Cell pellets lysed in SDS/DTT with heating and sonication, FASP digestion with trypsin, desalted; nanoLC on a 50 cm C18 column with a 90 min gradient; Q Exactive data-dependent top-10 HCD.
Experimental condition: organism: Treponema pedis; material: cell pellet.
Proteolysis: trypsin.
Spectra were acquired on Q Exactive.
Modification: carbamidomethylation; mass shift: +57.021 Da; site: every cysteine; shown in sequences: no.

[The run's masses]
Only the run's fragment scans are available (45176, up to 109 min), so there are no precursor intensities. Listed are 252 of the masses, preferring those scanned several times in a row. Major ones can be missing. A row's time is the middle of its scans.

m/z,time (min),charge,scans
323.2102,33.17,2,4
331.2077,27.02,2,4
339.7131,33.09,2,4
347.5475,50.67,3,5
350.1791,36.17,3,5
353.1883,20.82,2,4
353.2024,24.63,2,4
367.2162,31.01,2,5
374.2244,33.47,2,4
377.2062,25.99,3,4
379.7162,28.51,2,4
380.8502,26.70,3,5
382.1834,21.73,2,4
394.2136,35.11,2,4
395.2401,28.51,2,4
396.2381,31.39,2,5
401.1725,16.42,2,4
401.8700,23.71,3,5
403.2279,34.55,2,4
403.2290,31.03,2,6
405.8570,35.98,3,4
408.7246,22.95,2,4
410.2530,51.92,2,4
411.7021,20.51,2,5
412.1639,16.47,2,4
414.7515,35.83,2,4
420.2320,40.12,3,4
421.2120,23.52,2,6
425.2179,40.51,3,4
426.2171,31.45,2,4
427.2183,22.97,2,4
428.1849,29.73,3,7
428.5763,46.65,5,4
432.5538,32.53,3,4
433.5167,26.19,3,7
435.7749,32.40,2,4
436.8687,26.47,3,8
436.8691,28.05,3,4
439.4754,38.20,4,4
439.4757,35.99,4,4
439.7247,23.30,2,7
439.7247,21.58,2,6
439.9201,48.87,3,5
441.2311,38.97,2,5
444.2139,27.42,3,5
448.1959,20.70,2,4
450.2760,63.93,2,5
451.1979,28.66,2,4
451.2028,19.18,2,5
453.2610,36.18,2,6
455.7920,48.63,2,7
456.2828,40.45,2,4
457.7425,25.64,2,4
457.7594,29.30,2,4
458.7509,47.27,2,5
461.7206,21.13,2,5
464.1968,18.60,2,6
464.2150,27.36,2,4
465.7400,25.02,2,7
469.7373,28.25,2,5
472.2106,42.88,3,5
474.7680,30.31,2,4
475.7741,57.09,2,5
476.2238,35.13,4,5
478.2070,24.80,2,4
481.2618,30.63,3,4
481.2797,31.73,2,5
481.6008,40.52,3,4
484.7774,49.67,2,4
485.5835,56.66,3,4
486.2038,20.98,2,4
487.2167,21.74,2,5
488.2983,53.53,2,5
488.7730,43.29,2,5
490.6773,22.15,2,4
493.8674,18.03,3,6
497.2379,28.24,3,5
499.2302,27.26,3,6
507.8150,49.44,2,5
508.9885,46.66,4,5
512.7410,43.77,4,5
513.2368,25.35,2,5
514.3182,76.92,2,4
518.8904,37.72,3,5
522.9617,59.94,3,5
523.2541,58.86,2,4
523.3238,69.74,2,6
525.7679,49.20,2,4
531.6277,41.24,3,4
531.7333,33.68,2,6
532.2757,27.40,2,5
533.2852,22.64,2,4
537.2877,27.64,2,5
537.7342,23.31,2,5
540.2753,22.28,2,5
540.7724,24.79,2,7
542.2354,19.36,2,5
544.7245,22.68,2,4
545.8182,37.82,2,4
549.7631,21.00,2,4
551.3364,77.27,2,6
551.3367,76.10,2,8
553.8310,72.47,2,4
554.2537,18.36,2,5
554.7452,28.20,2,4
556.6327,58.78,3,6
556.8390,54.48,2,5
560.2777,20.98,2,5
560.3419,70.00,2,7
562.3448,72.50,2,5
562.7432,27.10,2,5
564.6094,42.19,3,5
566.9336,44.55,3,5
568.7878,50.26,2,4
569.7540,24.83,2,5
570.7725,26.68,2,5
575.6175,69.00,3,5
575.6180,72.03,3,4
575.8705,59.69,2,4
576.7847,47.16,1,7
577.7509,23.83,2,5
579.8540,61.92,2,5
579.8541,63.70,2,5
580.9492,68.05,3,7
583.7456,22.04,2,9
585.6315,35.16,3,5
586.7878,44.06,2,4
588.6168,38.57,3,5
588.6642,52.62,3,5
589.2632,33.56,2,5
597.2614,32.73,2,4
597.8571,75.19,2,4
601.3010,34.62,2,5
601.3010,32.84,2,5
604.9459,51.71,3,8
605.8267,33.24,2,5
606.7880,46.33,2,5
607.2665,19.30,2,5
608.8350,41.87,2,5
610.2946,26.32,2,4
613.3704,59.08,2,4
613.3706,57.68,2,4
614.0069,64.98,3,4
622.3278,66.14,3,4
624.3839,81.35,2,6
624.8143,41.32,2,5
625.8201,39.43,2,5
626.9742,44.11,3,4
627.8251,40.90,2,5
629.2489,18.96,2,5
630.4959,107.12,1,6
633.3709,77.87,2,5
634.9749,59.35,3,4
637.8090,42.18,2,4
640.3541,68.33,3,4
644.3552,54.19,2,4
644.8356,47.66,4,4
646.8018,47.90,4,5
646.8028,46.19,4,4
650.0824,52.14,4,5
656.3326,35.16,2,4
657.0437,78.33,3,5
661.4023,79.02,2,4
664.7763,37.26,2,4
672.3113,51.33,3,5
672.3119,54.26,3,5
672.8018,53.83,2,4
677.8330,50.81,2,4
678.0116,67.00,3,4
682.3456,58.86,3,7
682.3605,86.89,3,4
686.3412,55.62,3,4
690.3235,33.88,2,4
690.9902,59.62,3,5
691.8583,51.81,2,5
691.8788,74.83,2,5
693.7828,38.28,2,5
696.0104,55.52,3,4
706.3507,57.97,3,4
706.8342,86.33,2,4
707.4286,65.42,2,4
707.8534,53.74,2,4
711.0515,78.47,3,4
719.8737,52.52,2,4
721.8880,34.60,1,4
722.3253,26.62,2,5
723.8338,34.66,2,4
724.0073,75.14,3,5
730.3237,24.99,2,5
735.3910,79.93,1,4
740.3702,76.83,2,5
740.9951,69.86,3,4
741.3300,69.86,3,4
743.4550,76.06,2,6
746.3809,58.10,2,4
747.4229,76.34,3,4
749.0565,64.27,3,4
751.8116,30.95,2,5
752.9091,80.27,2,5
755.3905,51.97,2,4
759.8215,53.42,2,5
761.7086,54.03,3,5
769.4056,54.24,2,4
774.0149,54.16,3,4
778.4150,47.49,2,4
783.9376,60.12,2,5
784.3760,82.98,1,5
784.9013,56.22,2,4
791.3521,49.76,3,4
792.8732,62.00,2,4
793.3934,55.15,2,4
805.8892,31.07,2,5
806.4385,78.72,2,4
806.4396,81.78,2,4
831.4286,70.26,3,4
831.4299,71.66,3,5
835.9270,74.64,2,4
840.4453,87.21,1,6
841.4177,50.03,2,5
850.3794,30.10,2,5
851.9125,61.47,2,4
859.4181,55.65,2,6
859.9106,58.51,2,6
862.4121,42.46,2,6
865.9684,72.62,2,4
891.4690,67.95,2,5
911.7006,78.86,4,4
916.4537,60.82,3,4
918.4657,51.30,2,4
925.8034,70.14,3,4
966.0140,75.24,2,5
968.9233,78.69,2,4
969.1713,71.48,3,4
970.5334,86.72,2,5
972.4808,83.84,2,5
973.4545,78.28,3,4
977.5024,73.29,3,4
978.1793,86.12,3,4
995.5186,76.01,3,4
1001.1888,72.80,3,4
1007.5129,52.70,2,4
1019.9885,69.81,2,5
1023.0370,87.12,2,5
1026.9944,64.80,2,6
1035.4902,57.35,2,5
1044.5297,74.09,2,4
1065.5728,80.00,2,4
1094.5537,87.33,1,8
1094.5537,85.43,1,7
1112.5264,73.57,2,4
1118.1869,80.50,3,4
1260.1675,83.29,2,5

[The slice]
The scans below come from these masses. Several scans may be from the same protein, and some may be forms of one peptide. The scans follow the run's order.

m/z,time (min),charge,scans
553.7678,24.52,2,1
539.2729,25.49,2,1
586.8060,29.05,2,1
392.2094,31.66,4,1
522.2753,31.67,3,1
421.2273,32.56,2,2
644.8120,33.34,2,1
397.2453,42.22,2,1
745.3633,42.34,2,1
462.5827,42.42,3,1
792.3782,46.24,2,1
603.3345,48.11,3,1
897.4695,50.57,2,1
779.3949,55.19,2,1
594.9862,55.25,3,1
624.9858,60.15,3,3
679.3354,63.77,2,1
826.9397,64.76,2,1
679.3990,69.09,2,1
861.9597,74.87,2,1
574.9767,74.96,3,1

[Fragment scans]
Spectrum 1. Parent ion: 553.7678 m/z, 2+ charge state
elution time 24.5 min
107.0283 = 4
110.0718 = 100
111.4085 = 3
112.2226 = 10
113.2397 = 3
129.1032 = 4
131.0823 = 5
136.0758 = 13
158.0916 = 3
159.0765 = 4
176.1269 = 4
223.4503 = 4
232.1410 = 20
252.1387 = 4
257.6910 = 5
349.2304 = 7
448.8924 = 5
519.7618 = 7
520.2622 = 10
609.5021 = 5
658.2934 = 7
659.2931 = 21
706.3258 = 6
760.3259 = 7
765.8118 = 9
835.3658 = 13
Candidate: SALENTNAMR (confidence 0.90)
Ions assigned:
706.33  y6
835.37  y7
159.08  b2
158.09  y1-NH3
131.08  a2

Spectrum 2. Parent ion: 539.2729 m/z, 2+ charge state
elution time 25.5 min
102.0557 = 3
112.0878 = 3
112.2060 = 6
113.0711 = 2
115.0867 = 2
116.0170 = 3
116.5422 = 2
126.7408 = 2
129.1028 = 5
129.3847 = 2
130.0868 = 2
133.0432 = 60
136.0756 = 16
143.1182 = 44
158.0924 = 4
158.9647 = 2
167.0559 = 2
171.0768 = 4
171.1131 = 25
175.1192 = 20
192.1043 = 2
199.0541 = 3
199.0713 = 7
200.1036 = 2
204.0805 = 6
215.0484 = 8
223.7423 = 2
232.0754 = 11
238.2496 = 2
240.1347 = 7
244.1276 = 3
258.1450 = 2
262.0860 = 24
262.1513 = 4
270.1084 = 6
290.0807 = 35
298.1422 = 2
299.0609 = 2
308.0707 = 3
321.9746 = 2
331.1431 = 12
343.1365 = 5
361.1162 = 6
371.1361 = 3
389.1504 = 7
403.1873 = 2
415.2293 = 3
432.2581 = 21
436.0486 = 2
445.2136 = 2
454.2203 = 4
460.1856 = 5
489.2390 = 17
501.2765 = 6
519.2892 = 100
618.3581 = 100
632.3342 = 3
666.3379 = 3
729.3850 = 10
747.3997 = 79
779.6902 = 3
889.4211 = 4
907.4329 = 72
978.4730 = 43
Candidate: VACEVSGISR (confidence 0.99)
Ions assigned:
175.12  y1
262.15  y2
432.26  y4
519.29  y5
618.36  y6
747.40  y7
907.43  y8
454.22  y8²⁺
978.47  y9
171.11  b2
331.14  b3
460.19  b4
158.09  y1-NH3
415.23  y4-NH3
501.28  y5-H2O
729.39  y7-H2O
889.42  y8-H2O
445.21  y8-H2O²⁺
143.12  a2
204.08  internal AC-CO
232.08  internal AC
240.13  internal SGI-H2O
244.13  internal VSG
258.15  internal SGI
262.09  internal CE-CO
290.08  internal CE
361.12  internal ACE
371.14  internal CEV-H2O
389.15  internal CEV
102.06  E immonium
112.09  R-NH3 immonium
133.04  C(cam) immonium

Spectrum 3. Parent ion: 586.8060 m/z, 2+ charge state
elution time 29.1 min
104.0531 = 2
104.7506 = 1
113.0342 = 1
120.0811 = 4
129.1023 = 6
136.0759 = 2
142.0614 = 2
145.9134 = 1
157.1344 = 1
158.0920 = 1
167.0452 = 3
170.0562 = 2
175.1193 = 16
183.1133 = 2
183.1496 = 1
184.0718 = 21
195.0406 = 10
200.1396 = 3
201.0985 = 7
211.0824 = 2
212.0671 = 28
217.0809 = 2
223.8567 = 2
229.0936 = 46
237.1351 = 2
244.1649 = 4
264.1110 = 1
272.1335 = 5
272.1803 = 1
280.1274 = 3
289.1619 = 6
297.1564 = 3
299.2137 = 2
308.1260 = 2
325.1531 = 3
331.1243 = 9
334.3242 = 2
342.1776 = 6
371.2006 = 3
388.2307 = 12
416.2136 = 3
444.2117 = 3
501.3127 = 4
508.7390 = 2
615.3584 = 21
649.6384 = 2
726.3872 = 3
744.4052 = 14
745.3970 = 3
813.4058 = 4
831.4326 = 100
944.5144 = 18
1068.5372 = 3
Candidate: NNISENIVNR (confidence 0.99)
Ions assigned:
175.12  y1
289.16  y2
388.23  y3
501.31  y4
615.36  y5
744.41  y6
831.43  y7
944.51  y8
229.09  b2
342.18  b3
158.09  y1-NH3
272.13  y2-NH3
371.20  y3-NH3
726.39  y6-H2O
211.08  b2-H2O
212.07  b2-NH3
325.15  b3-NH3
201.10  a2
217.08  internal SE
331.12  internal SEN
444.21  internal NISE

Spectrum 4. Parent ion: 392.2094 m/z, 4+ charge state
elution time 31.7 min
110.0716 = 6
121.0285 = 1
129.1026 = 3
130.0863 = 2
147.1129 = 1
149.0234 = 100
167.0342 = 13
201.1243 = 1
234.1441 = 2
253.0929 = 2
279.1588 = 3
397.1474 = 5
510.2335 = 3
Candidate: LGSHDILSGSNHISK selected as M+1 (confidence 0.60)
Ions assigned:
147.11  y1
234.14  y2
510.23  b5
129.10  y1-H2O
130.09  y1-NH3
110.07  H immonium

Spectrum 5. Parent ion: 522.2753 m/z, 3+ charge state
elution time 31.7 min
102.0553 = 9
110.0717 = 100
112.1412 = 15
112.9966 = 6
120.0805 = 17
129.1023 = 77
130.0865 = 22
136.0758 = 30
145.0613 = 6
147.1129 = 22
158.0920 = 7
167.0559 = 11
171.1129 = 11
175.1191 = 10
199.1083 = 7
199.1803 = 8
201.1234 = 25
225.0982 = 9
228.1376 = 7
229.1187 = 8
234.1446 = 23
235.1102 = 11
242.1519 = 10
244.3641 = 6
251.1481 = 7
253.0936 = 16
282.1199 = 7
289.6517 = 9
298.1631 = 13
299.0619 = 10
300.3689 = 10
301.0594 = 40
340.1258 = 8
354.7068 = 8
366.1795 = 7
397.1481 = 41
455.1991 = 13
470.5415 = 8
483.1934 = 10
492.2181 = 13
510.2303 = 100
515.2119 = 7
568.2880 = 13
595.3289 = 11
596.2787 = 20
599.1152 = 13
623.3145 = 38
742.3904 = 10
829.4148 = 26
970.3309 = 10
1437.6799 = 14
Candidate: LGSHDILSGSNHISK (confidence 0.99)
Ions assigned:
147.11  y1
234.14  y2
742.39  y7
829.41  y8
171.11  b2
510.23  b5
623.31  b6
129.10  y1-H2O
130.09  y1-NH3
492.22  b5-H2O
282.12  internal GSH
340.13  internal SHD
366.18  internal HDI
397.15  internal GSHD
110.07  H immonium

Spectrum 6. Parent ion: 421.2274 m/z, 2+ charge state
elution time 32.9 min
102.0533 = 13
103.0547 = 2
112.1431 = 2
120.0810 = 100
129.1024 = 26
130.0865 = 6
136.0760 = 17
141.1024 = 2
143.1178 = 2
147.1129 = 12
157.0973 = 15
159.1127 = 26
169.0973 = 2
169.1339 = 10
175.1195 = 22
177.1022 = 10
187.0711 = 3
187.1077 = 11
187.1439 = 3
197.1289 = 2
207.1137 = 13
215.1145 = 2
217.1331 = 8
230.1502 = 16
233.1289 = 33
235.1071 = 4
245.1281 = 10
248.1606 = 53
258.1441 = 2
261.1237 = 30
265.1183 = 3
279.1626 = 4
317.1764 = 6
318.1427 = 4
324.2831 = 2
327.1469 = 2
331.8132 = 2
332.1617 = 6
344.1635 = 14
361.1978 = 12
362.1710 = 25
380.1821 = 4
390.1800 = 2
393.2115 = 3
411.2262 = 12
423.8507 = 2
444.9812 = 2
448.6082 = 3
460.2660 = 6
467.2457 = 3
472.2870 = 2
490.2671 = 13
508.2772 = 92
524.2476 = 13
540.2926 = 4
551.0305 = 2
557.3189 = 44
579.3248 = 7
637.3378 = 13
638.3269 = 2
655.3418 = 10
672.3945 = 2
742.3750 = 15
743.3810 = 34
Candidate: VSFPYTK (confidence 0.99)
Ions assigned:
147.11  y1
248.16  y2
411.23  y3
508.28  y4
655.34  y5
742.38  y6
187.11  b2
129.10  y1-H2O
130.09  y1-NH3
230.15  y2-H2O
393.21  y3-H2O
490.27  y4-H2O
637.34  y5-H2O
169.10  b2-H2O
159.11  a2
207.11  internal SF-CO
217.13  internal FP-CO
233.13  internal PY-CO
235.11  internal SF
245.13  internal FP
261.12  internal PY
265.12  internal YT
332.16  internal SFP
344.16  internal PYT-H2O
362.17  internal PYT
120.08  F immonium
136.08  Y immonium

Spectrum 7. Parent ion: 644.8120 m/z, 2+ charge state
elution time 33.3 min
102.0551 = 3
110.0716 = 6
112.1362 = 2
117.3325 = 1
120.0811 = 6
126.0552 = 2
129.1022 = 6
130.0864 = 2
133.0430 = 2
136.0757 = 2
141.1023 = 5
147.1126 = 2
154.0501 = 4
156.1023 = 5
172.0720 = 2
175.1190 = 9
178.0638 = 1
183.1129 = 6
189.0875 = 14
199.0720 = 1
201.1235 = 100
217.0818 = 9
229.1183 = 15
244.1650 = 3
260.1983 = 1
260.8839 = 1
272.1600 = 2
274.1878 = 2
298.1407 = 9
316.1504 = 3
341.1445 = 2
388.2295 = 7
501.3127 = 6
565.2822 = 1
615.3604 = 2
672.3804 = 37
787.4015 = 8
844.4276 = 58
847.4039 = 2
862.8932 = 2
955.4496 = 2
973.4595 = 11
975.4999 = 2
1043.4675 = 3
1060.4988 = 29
Candidate: DISEGDGNLNVR (confidence 0.99)
Ions assigned:
175.12  y1
274.19  y2
388.23  y3
501.31  y4
615.36  y5
672.38  y6
787.40  y7
844.43  y8
973.46  y9
1060.50  y10
229.12  b2
316.15  b3
955.45  y9-H2O
1043.47  y10-NH3
298.14  b3-H2O
201.12  a2
172.07  internal GN
189.09  internal SE-CO
199.07  internal SE-H2O
217.08  internal SE
102.06  E immonium

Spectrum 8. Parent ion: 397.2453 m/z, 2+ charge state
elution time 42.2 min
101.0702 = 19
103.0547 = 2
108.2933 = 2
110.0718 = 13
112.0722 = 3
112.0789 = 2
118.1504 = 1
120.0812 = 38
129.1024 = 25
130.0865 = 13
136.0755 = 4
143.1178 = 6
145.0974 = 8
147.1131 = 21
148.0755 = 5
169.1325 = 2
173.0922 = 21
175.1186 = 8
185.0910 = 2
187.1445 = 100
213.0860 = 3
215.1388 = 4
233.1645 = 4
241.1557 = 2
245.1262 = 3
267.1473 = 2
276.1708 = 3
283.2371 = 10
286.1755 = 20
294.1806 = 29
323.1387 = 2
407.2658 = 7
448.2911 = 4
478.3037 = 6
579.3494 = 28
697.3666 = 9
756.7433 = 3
Candidate: TLTALFK (confidence 0.90)
Ions assigned:
147.11  y1
294.18  y2
407.27  y3
478.30  y4
579.35  y5
215.14  b2
129.10  y1-H2O
130.09  y1-NH3
276.17  y2-H2O
187.14  a2
145.10  internal TA-CO
173.09  internal TA
286.18  internal LTA
120.08  F immonium

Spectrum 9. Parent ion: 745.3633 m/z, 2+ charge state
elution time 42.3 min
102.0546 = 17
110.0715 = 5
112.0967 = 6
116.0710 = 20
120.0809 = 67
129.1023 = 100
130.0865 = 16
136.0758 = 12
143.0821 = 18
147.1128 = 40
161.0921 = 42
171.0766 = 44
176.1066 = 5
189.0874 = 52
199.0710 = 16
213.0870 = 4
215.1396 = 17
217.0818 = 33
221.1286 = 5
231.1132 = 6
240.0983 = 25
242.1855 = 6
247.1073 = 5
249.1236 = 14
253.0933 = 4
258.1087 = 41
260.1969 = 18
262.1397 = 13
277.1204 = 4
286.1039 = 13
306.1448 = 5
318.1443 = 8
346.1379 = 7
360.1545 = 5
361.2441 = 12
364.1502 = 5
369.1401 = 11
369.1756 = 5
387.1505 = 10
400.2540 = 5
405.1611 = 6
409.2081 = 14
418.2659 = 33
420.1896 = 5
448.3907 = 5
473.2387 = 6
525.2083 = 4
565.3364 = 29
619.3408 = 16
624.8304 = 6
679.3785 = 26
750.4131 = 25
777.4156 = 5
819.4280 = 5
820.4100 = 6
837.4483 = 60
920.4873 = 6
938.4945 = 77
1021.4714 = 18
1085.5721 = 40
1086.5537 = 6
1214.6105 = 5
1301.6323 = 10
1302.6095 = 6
Candidate: TSSEFTSANFGTLK (confidence 0.99)
Ions assigned:
147.11  y1
260.20  y2
361.24  y3
418.27  y4
565.34  y5
679.38  y6
750.41  y7
837.45  y8
938.49  y9
1085.57  y10
1214.61  y11
1301.63  y12
189.09  b2
405.16  b4
129.10  y1-H2O
130.09  y1-NH3
242.19  y2-H2O
400.25  y4-H2O
819.43  y8-H2O
920.49  y9-H2O
171.08  b2-H2O
258.11  b3-H2O
387.15  b4-H2O
161.09  a2
199.07  internal SE-H2O
215.14  internal TL
217.08  internal SE
221.13  internal FT-CO
231.11  internal FT-H2O
249.12  internal FT
277.12  internal EF
306.14  internal FGT
346.14  internal SEF-H2O
364.15  internal SEF
420.19  internal SANF
102.05  E immonium
120.08  F immonium

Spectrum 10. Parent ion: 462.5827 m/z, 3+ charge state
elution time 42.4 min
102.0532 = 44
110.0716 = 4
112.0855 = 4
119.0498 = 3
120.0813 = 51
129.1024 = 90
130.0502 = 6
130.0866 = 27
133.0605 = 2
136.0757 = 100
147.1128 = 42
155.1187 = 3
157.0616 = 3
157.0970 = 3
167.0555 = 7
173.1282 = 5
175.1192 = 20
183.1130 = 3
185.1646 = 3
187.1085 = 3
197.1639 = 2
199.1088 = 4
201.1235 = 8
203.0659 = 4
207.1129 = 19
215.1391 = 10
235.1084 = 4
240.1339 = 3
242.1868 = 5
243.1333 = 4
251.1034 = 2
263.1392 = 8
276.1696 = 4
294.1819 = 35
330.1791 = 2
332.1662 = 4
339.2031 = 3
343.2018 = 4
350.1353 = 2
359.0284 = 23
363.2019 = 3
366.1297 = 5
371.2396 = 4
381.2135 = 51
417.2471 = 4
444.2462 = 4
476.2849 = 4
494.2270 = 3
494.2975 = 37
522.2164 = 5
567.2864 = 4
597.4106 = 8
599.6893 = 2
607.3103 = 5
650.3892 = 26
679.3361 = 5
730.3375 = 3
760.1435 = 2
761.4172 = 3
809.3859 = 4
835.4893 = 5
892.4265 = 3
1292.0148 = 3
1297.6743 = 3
Candidate: LKSDYEGVLSFK (confidence 0.99)
Ions assigned:
147.11  y1
294.18  y2
381.21  y3
494.30  y4
650.39  y6
242.19  b2
444.25  b4
607.31  b5
129.10  y1-H2O
130.09  y1-NH3
276.17  y2-H2O
363.20  y3-H2O
476.28  y4-H2O
761.42  y7-H2O
157.10  internal GV
173.13  internal LS-CO
183.11  internal LS-H2O
201.12  internal LS
203.07  internal SD
207.11  internal SF-CO
235.11  internal SF
350.14  internal YEG
366.13  internal SDY
494.23  internal KSDY
120.08  F immonium
136.08  Y immonium

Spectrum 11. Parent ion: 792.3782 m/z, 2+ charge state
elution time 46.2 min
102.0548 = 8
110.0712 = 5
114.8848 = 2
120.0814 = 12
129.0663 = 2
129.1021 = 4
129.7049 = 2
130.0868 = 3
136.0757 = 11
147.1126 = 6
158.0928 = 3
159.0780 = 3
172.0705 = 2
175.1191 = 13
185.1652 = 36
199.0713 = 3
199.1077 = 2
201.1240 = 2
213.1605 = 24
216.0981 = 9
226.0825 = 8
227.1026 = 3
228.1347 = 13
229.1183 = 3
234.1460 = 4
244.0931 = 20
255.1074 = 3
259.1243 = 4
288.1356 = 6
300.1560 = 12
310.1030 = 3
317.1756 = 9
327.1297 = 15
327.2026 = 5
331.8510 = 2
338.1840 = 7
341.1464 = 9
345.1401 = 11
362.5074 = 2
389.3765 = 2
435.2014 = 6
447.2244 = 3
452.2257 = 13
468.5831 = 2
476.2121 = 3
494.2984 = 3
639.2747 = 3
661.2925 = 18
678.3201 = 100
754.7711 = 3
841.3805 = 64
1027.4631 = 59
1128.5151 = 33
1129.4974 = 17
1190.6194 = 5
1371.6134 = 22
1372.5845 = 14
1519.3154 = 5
Candidate: VLNETWYPENYR (confidence 0.99)
Ions assigned:
175.12  y1
338.18  y2
452.23  y3
678.32  y5
841.38  y6
1027.46  y7
1128.52  y8
1371.61  y10
213.16  b2
327.20  b3
158.09  y1-NH3
435.20  y3-NH3
661.29  y5-NH3
185.17  a2
199.11  internal PE-CO
216.10  internal NE-CO
226.08  internal NE-H2O
227.10  internal PE
228.13  internal LN
244.09  internal NE
288.14  internal TW
327.13  internal NET-H2O
341.15  internal PEN
345.14  internal NET
102.05  E immonium
136.08  Y immonium

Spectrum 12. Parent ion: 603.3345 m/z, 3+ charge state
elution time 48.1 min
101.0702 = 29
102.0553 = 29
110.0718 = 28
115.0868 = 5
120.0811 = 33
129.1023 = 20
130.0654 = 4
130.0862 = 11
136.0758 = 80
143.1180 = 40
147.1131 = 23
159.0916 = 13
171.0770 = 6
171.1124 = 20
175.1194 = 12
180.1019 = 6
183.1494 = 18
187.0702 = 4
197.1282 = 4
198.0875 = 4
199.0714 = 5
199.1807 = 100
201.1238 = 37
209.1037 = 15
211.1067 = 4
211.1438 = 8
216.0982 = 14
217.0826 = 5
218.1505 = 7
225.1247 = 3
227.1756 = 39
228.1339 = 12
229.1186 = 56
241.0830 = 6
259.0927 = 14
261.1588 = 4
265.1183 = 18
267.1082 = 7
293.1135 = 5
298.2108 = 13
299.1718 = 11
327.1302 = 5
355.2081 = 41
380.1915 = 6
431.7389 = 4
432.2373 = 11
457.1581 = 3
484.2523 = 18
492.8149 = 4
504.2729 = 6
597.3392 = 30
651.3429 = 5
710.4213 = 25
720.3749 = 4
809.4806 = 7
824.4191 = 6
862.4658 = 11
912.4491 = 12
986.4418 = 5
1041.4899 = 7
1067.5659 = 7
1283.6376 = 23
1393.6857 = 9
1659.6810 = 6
Candidate: LIAVQSEEEVLLEHAK (confidence 0.99)
Ions assigned:
147.11  y1
218.15  y2
355.21  y3
484.25  y4
597.34  y5
299.17  y5²⁺
710.42  y6
809.48  y7
1067.57  y9
1283.64  y11
227.18  b2
298.21  b3
129.10  y1-H2O
130.09  y1-NH3
201.12  y2-NH3
1393.69  y12-H2O
199.18  a2
143.12  internal AV-CO
171.11  internal AV
198.09  internal QS-H2O
199.07  internal SE-H2O
209.10  internal HA
211.11  internal EV-H2O
216.10  internal QS
217.08  internal SE
228.13  internal VQ
229.12  internal EV
241.08  internal EE-H2O
259.09  internal EE
267.11  internal EH
380.19  internal LEH
101.07  Q immonium
102.06  E immonium
110.07  H immonium

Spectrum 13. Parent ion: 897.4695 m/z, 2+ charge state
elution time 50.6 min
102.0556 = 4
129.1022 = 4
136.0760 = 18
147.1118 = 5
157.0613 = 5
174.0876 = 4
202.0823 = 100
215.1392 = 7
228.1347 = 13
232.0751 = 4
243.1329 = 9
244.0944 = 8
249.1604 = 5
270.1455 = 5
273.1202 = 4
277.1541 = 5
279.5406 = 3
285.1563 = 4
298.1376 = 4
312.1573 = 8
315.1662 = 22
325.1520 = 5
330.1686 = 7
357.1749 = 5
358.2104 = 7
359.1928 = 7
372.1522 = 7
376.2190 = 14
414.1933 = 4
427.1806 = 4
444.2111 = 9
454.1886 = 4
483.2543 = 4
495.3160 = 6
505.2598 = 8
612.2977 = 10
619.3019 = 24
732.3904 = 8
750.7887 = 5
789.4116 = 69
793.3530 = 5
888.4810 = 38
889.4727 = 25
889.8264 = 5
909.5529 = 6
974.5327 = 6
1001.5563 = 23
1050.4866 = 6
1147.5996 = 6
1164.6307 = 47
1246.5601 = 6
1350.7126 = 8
Candidate: SNIESVYIVGLNEQTK (confidence 0.99)
Ions assigned:
147.11  y1
376.22  y3
505.26  y4
619.30  y5
732.39  y6
789.41  y7
888.48  y8
1001.56  y9
1164.63  y10
1350.71  y12
202.08  b2
315.17  b3
444.21  b4
129.10  y1-H2O
358.21  y3-H2O
359.19  y3-NH3
1147.60  y10-NH3
298.14  b3-NH3
427.18  b4-NH3
612.30  b6-H2O
174.09  a2
215.14  internal IE-CO
228.13  internal NI
243.13  internal IE
244.09  internal NE
249.16  internal YI-CO
277.15  internal YI
285.16  internal GLN
312.16  internal IES-H2O
330.17  internal IES
357.17  internal NIE
372.15  internal NEQ
102.06  E immonium
136.08  Y immonium

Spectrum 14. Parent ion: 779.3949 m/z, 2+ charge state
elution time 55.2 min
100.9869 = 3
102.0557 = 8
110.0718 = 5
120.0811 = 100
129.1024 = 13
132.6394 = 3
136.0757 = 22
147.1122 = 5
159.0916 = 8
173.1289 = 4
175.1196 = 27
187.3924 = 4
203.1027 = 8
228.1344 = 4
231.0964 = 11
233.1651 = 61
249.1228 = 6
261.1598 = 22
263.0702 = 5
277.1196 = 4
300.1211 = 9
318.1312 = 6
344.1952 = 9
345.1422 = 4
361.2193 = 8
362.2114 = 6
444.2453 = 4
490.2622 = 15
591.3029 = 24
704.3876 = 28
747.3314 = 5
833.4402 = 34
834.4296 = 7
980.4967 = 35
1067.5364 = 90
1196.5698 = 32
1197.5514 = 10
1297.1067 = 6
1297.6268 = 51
Candidate: LFTESFELTESVR (confidence 0.99)
Ions assigned:
175.12  y1
361.22  y3
490.26  y4
591.30  y5
704.39  y6
833.44  y7
980.50  y8
1067.54  y9
1196.57  y10
1297.63  y11
261.16  b2
362.21  b3
1197.55  b10
344.20  b3-H2O
233.17  a2
203.10  internal TE-CO
231.10  internal TE
249.12  internal FT
277.12  internal FE
300.12  internal TES-H2O
318.13  internal TES
102.06  E immonium
120.08  F immonium

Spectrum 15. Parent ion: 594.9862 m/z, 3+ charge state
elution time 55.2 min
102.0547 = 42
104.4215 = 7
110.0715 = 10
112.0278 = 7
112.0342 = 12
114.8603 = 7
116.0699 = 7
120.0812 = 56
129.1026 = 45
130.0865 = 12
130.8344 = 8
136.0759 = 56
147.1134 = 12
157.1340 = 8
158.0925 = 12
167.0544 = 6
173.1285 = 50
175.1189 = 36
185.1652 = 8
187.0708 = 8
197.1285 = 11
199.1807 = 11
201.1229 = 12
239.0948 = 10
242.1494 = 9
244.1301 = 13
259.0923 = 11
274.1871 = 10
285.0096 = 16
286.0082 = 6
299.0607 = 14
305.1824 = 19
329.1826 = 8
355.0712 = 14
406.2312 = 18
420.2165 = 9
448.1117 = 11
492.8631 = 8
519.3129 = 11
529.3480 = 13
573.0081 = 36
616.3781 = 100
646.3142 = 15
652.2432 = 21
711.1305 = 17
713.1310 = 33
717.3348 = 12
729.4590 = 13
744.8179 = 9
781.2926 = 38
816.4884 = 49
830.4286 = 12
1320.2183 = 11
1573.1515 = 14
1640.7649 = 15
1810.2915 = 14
Candidate: DKYQFEGVSLSLQIR (confidence 0.90)
Ions assigned:
175.12  y1
529.35  y4
616.38  y5
729.46  y6
816.49  y7
244.13  b2
158.09  y1-NH3
329.18  internal SLQ
102.05  E immonium
120.08  F immonium
136.08  Y immonium

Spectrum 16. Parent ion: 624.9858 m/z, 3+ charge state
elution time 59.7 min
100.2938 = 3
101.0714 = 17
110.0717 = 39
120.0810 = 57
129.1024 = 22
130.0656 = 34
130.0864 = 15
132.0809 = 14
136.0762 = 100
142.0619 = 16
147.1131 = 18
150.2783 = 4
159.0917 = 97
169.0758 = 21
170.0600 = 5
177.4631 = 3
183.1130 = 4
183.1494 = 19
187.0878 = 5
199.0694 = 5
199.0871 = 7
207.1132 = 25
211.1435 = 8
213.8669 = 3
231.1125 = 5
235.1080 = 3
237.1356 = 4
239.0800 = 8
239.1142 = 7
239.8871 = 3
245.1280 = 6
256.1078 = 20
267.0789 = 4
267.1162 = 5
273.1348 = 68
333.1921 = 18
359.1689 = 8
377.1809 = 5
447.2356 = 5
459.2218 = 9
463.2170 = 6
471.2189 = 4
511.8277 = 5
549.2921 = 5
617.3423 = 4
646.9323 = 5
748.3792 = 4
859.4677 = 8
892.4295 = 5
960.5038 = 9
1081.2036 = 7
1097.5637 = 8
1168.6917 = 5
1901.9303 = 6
Candidate: NWFTQVHTIEGLNWK (confidence 0.98)
Ions assigned:
147.11  y1
333.19  y2
447.24  y3
617.34  y5
859.47  y7
1097.56  y9
549.29  y9²⁺
129.10  y1-H2O
130.09  y1-NH3
273.13  a2
237.14  internal VH
239.11  internal HT
359.17  internal FTQ-H2O
377.18  internal FTQ
101.07  Q immonium
110.07  H immonium
120.08  F immonium
159.09  W immonium

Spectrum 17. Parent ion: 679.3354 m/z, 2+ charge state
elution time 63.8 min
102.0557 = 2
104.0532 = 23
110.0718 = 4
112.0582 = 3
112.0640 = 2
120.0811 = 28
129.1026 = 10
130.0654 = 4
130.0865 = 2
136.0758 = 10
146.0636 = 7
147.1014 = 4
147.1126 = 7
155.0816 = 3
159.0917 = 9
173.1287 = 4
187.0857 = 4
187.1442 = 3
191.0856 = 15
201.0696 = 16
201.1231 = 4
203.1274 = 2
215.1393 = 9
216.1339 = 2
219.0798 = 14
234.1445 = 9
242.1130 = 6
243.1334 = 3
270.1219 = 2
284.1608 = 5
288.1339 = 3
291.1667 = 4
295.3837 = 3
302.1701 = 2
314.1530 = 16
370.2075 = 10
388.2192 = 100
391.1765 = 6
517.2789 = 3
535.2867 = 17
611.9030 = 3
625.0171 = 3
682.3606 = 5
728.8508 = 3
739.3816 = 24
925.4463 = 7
Candidate: MSLTWGFFPGSK (confidence 0.99)
Ions assigned:
147.11  y1
234.14  y2
291.17  y3
388.22  y4
535.29  y5
682.36  y6
739.38  y7
219.08  b2
129.10  y1-H2O
130.09  y1-NH3
216.13  y2-H2O
370.21  y4-H2O
517.28  y5-H2O
201.07  b2-H2O
314.15  b3-H2O
191.09  a2
155.08  internal PG
173.13  internal SL-CO
187.14  internal LT-CO
201.12  internal SL
215.14  internal LT
242.11  internal PGS
270.12  internal TW-H2O
284.16  internal SLT-H2O
288.13  internal TW
302.17  internal SLT
391.18  internal WGF
104.05  M immonium
120.08  F immonium
159.09  W immonium

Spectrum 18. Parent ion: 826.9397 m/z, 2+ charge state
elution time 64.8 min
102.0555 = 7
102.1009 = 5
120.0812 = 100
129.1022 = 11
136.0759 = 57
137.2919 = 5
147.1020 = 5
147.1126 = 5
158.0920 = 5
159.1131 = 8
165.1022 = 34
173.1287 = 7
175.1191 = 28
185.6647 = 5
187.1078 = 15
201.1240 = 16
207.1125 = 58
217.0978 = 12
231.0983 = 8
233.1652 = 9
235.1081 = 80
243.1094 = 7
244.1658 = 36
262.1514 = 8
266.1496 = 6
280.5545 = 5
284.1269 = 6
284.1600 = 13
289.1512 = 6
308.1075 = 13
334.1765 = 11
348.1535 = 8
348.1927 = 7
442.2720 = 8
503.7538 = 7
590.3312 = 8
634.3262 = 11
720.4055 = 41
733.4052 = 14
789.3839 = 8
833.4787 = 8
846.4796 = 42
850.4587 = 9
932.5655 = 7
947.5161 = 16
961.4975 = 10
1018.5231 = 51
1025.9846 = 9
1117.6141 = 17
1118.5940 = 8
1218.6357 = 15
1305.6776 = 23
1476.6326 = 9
Candidate: AYLSTVGDIVVCLSR (confidence 0.99)
Ions assigned:
175.12  y1
262.15  y2
634.33  y5
733.41  y6
846.48  y7
961.50  y8
1018.52  y9
1117.61  y10
1218.64  y11
1305.68  y12
235.11  b2
348.19  b3
1118.59  b11
158.09  y1-NH3
217.10  b2-H2O
789.38  b8-H2O
207.11  a2
173.13  internal LS-CO
201.12  internal LS
136.08  Y immonium

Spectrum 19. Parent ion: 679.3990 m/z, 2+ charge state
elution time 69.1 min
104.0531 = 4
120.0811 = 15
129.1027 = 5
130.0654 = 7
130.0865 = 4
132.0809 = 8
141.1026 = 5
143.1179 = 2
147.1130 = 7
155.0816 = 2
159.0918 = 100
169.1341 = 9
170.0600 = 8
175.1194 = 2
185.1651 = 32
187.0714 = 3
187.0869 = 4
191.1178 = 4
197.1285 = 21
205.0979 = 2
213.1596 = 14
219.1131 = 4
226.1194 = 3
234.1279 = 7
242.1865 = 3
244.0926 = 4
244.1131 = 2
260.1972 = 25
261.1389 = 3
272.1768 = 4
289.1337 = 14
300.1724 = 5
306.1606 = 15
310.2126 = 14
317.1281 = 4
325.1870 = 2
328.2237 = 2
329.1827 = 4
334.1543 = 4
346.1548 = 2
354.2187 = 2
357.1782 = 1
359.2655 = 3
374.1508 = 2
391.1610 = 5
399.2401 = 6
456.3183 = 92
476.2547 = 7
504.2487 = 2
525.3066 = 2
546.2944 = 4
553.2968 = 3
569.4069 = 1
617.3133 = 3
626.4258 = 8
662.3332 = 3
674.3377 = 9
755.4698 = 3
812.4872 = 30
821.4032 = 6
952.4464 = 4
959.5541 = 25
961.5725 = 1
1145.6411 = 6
Candidate: VLWFGEGIPVLK (confidence 0.99)
Ions assigned:
147.11  y1
260.20  y2
359.27  y3
456.32  y4
569.41  y5
626.43  y6
755.47  y7
812.49  y8
959.55  y9
1145.64  y10
213.16  b2
399.24  b3
129.10  y1-H2O
130.09  y1-NH3
242.19  y2-H2O
185.17  a2
169.13  internal PV-CO
187.07  internal GE
197.13  internal PV
205.10  internal FG
244.09  internal GEG
272.18  internal LW-CO
300.17  internal LW
306.16  internal WF-CO
310.21  internal IPV
334.15  internal WF
357.18  internal GEGI
391.16  internal FGEG
120.08  F immonium
159.09  W immonium

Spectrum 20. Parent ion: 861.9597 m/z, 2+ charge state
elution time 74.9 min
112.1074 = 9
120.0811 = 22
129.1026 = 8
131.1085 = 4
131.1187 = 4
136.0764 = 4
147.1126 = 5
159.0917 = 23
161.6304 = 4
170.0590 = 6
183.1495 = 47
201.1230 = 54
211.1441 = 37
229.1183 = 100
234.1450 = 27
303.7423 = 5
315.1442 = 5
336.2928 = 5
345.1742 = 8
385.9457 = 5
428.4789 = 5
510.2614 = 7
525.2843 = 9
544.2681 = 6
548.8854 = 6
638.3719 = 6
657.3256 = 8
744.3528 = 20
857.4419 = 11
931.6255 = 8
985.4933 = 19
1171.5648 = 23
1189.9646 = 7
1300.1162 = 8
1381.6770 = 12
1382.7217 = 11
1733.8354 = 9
Candidate: VEIPLWQLSFFESK (confidence 0.99)
Ions assigned:
147.11  y1
234.15  y2
510.26  y4
657.33  y5
744.35  y6
857.44  y7
985.49  y8
229.12  b2
129.10  y1-H2O
345.17  y3-H2O
201.12  a2
183.15  internal IP-CO
211.14  internal IP
315.14  internal WQ
525.28  internal PLWQ
120.08  F immonium
159.09  W immonium

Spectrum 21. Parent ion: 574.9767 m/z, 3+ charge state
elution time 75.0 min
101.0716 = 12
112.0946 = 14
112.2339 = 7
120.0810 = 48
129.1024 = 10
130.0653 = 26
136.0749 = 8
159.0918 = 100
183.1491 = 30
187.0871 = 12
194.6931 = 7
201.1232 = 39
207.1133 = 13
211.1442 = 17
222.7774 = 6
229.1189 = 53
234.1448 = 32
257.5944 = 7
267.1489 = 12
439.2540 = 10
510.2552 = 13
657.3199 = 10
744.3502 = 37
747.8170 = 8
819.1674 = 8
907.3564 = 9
Same neutral mass as scan 20, in a different charge state and at about the same time. The peaks in common include scan 20's b2, y2, y4, y5 and y6.
Candidate: VEIPLWQLSFFESK (confidence 0.90)
Ions assigned:
234.14  y2
510.26  y4
657.32  y5
744.35  y6
229.12  b2
439.25  b4
129.10  y1-H2O
201.12  a2
183.15  internal IP-CO
211.14  internal IP
101.07  Q immonium
120.08  F immonium
159.09  W immonium

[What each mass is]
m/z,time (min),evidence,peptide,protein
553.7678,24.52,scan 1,SALENTNAMR,Methyl-accepting chemotaxis protein (S5ZS85)
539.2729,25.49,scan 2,VACEVSGISR,Methyl-accepting chemotaxis protein (S5ZS85)
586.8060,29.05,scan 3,NNISENIVNR,Lipoprotein (S5ZPC3)
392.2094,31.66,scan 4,LGSHDILSGSNHISK selected as M+1 (uncertain),"Methyl-accepting chemotaxis protein (S5ZS85), if the peptide is right"
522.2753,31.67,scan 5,LGSHDILSGSNHISK,Methyl-accepting chemotaxis protein (S5ZS85)
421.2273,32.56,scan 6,VSFPYTK,Lipoprotein (S5ZPC3)
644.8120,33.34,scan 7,DISEGDGNLNVR,Methyl-accepting chemotaxis protein (S5ZS85)
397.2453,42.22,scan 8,TLTALFK,Methyl-accepting chemotaxis protein (S5ZS85)
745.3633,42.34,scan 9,TSSEFTSANFGTLK,Lipoprotein (S5ZPC3)
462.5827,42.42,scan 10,LKSDYEGVLSFK,Lipoprotein (S5ZPC3)
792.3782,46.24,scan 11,VLNETWYPENYR,Lipoprotein (S5ZPC3)
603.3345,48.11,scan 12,LIAVQSEEEVLLEHAK,Methyl-accepting chemotaxis protein (S5ZS85)
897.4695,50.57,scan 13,SNIESVYIVGLNEQTK,Lipoprotein (S5ZPC3)
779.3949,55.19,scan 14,LFTESFELTESVR,Methyl-accepting chemotaxis protein (S5ZS85)
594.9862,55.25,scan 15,DKYQFEGVSLSLQIR,Lipoprotein (S5ZPC3)
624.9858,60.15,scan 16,NWFTQVHTIEGLNWK,Methyl-accepting chemotaxis protein (S5ZS85)
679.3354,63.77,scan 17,MSLTWGFFPGSK,Lipoprotein (S5ZPC3)
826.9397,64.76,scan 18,AYLSTVGDIVVCLSR,Methyl-accepting chemotaxis protein (S5ZS85)
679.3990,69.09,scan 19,VLWFGEGIPVLK,Lipoprotein (S5ZPC3)
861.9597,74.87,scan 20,VEIPLWQLSFFESK,Lipoprotein (S5ZPC3)
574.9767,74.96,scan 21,VEIPLWQLSFFESK,Lipoprotein (S5ZPC3)

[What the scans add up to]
- Scans 1, 2, 5, 7, 8, 12, 14, 16 and 18: 9 peptides of Methyl-accepting chemotaxis protein (TPE_0434, S5ZS85, Treponema pedis). These scans cover residues 108-114, 170-184, 271-301, 341-352, 381-390, 595-607, 643-657 and 686-695 of its 713 residues. Scan 4 may belong here too.
- Scans 3, 6, 9, 10, 11, 13, 15, 17, 19, 20 and 21: 10 peptides of Lipoprotein (TPE_1998, S5ZPC3, Treponema pedis). These scans cover residues 51-66, 69-82, 131-142, 196-207, 220-231, 244-250, 256-270, 319-332, 372-383 and 410-419 of its 432 residues.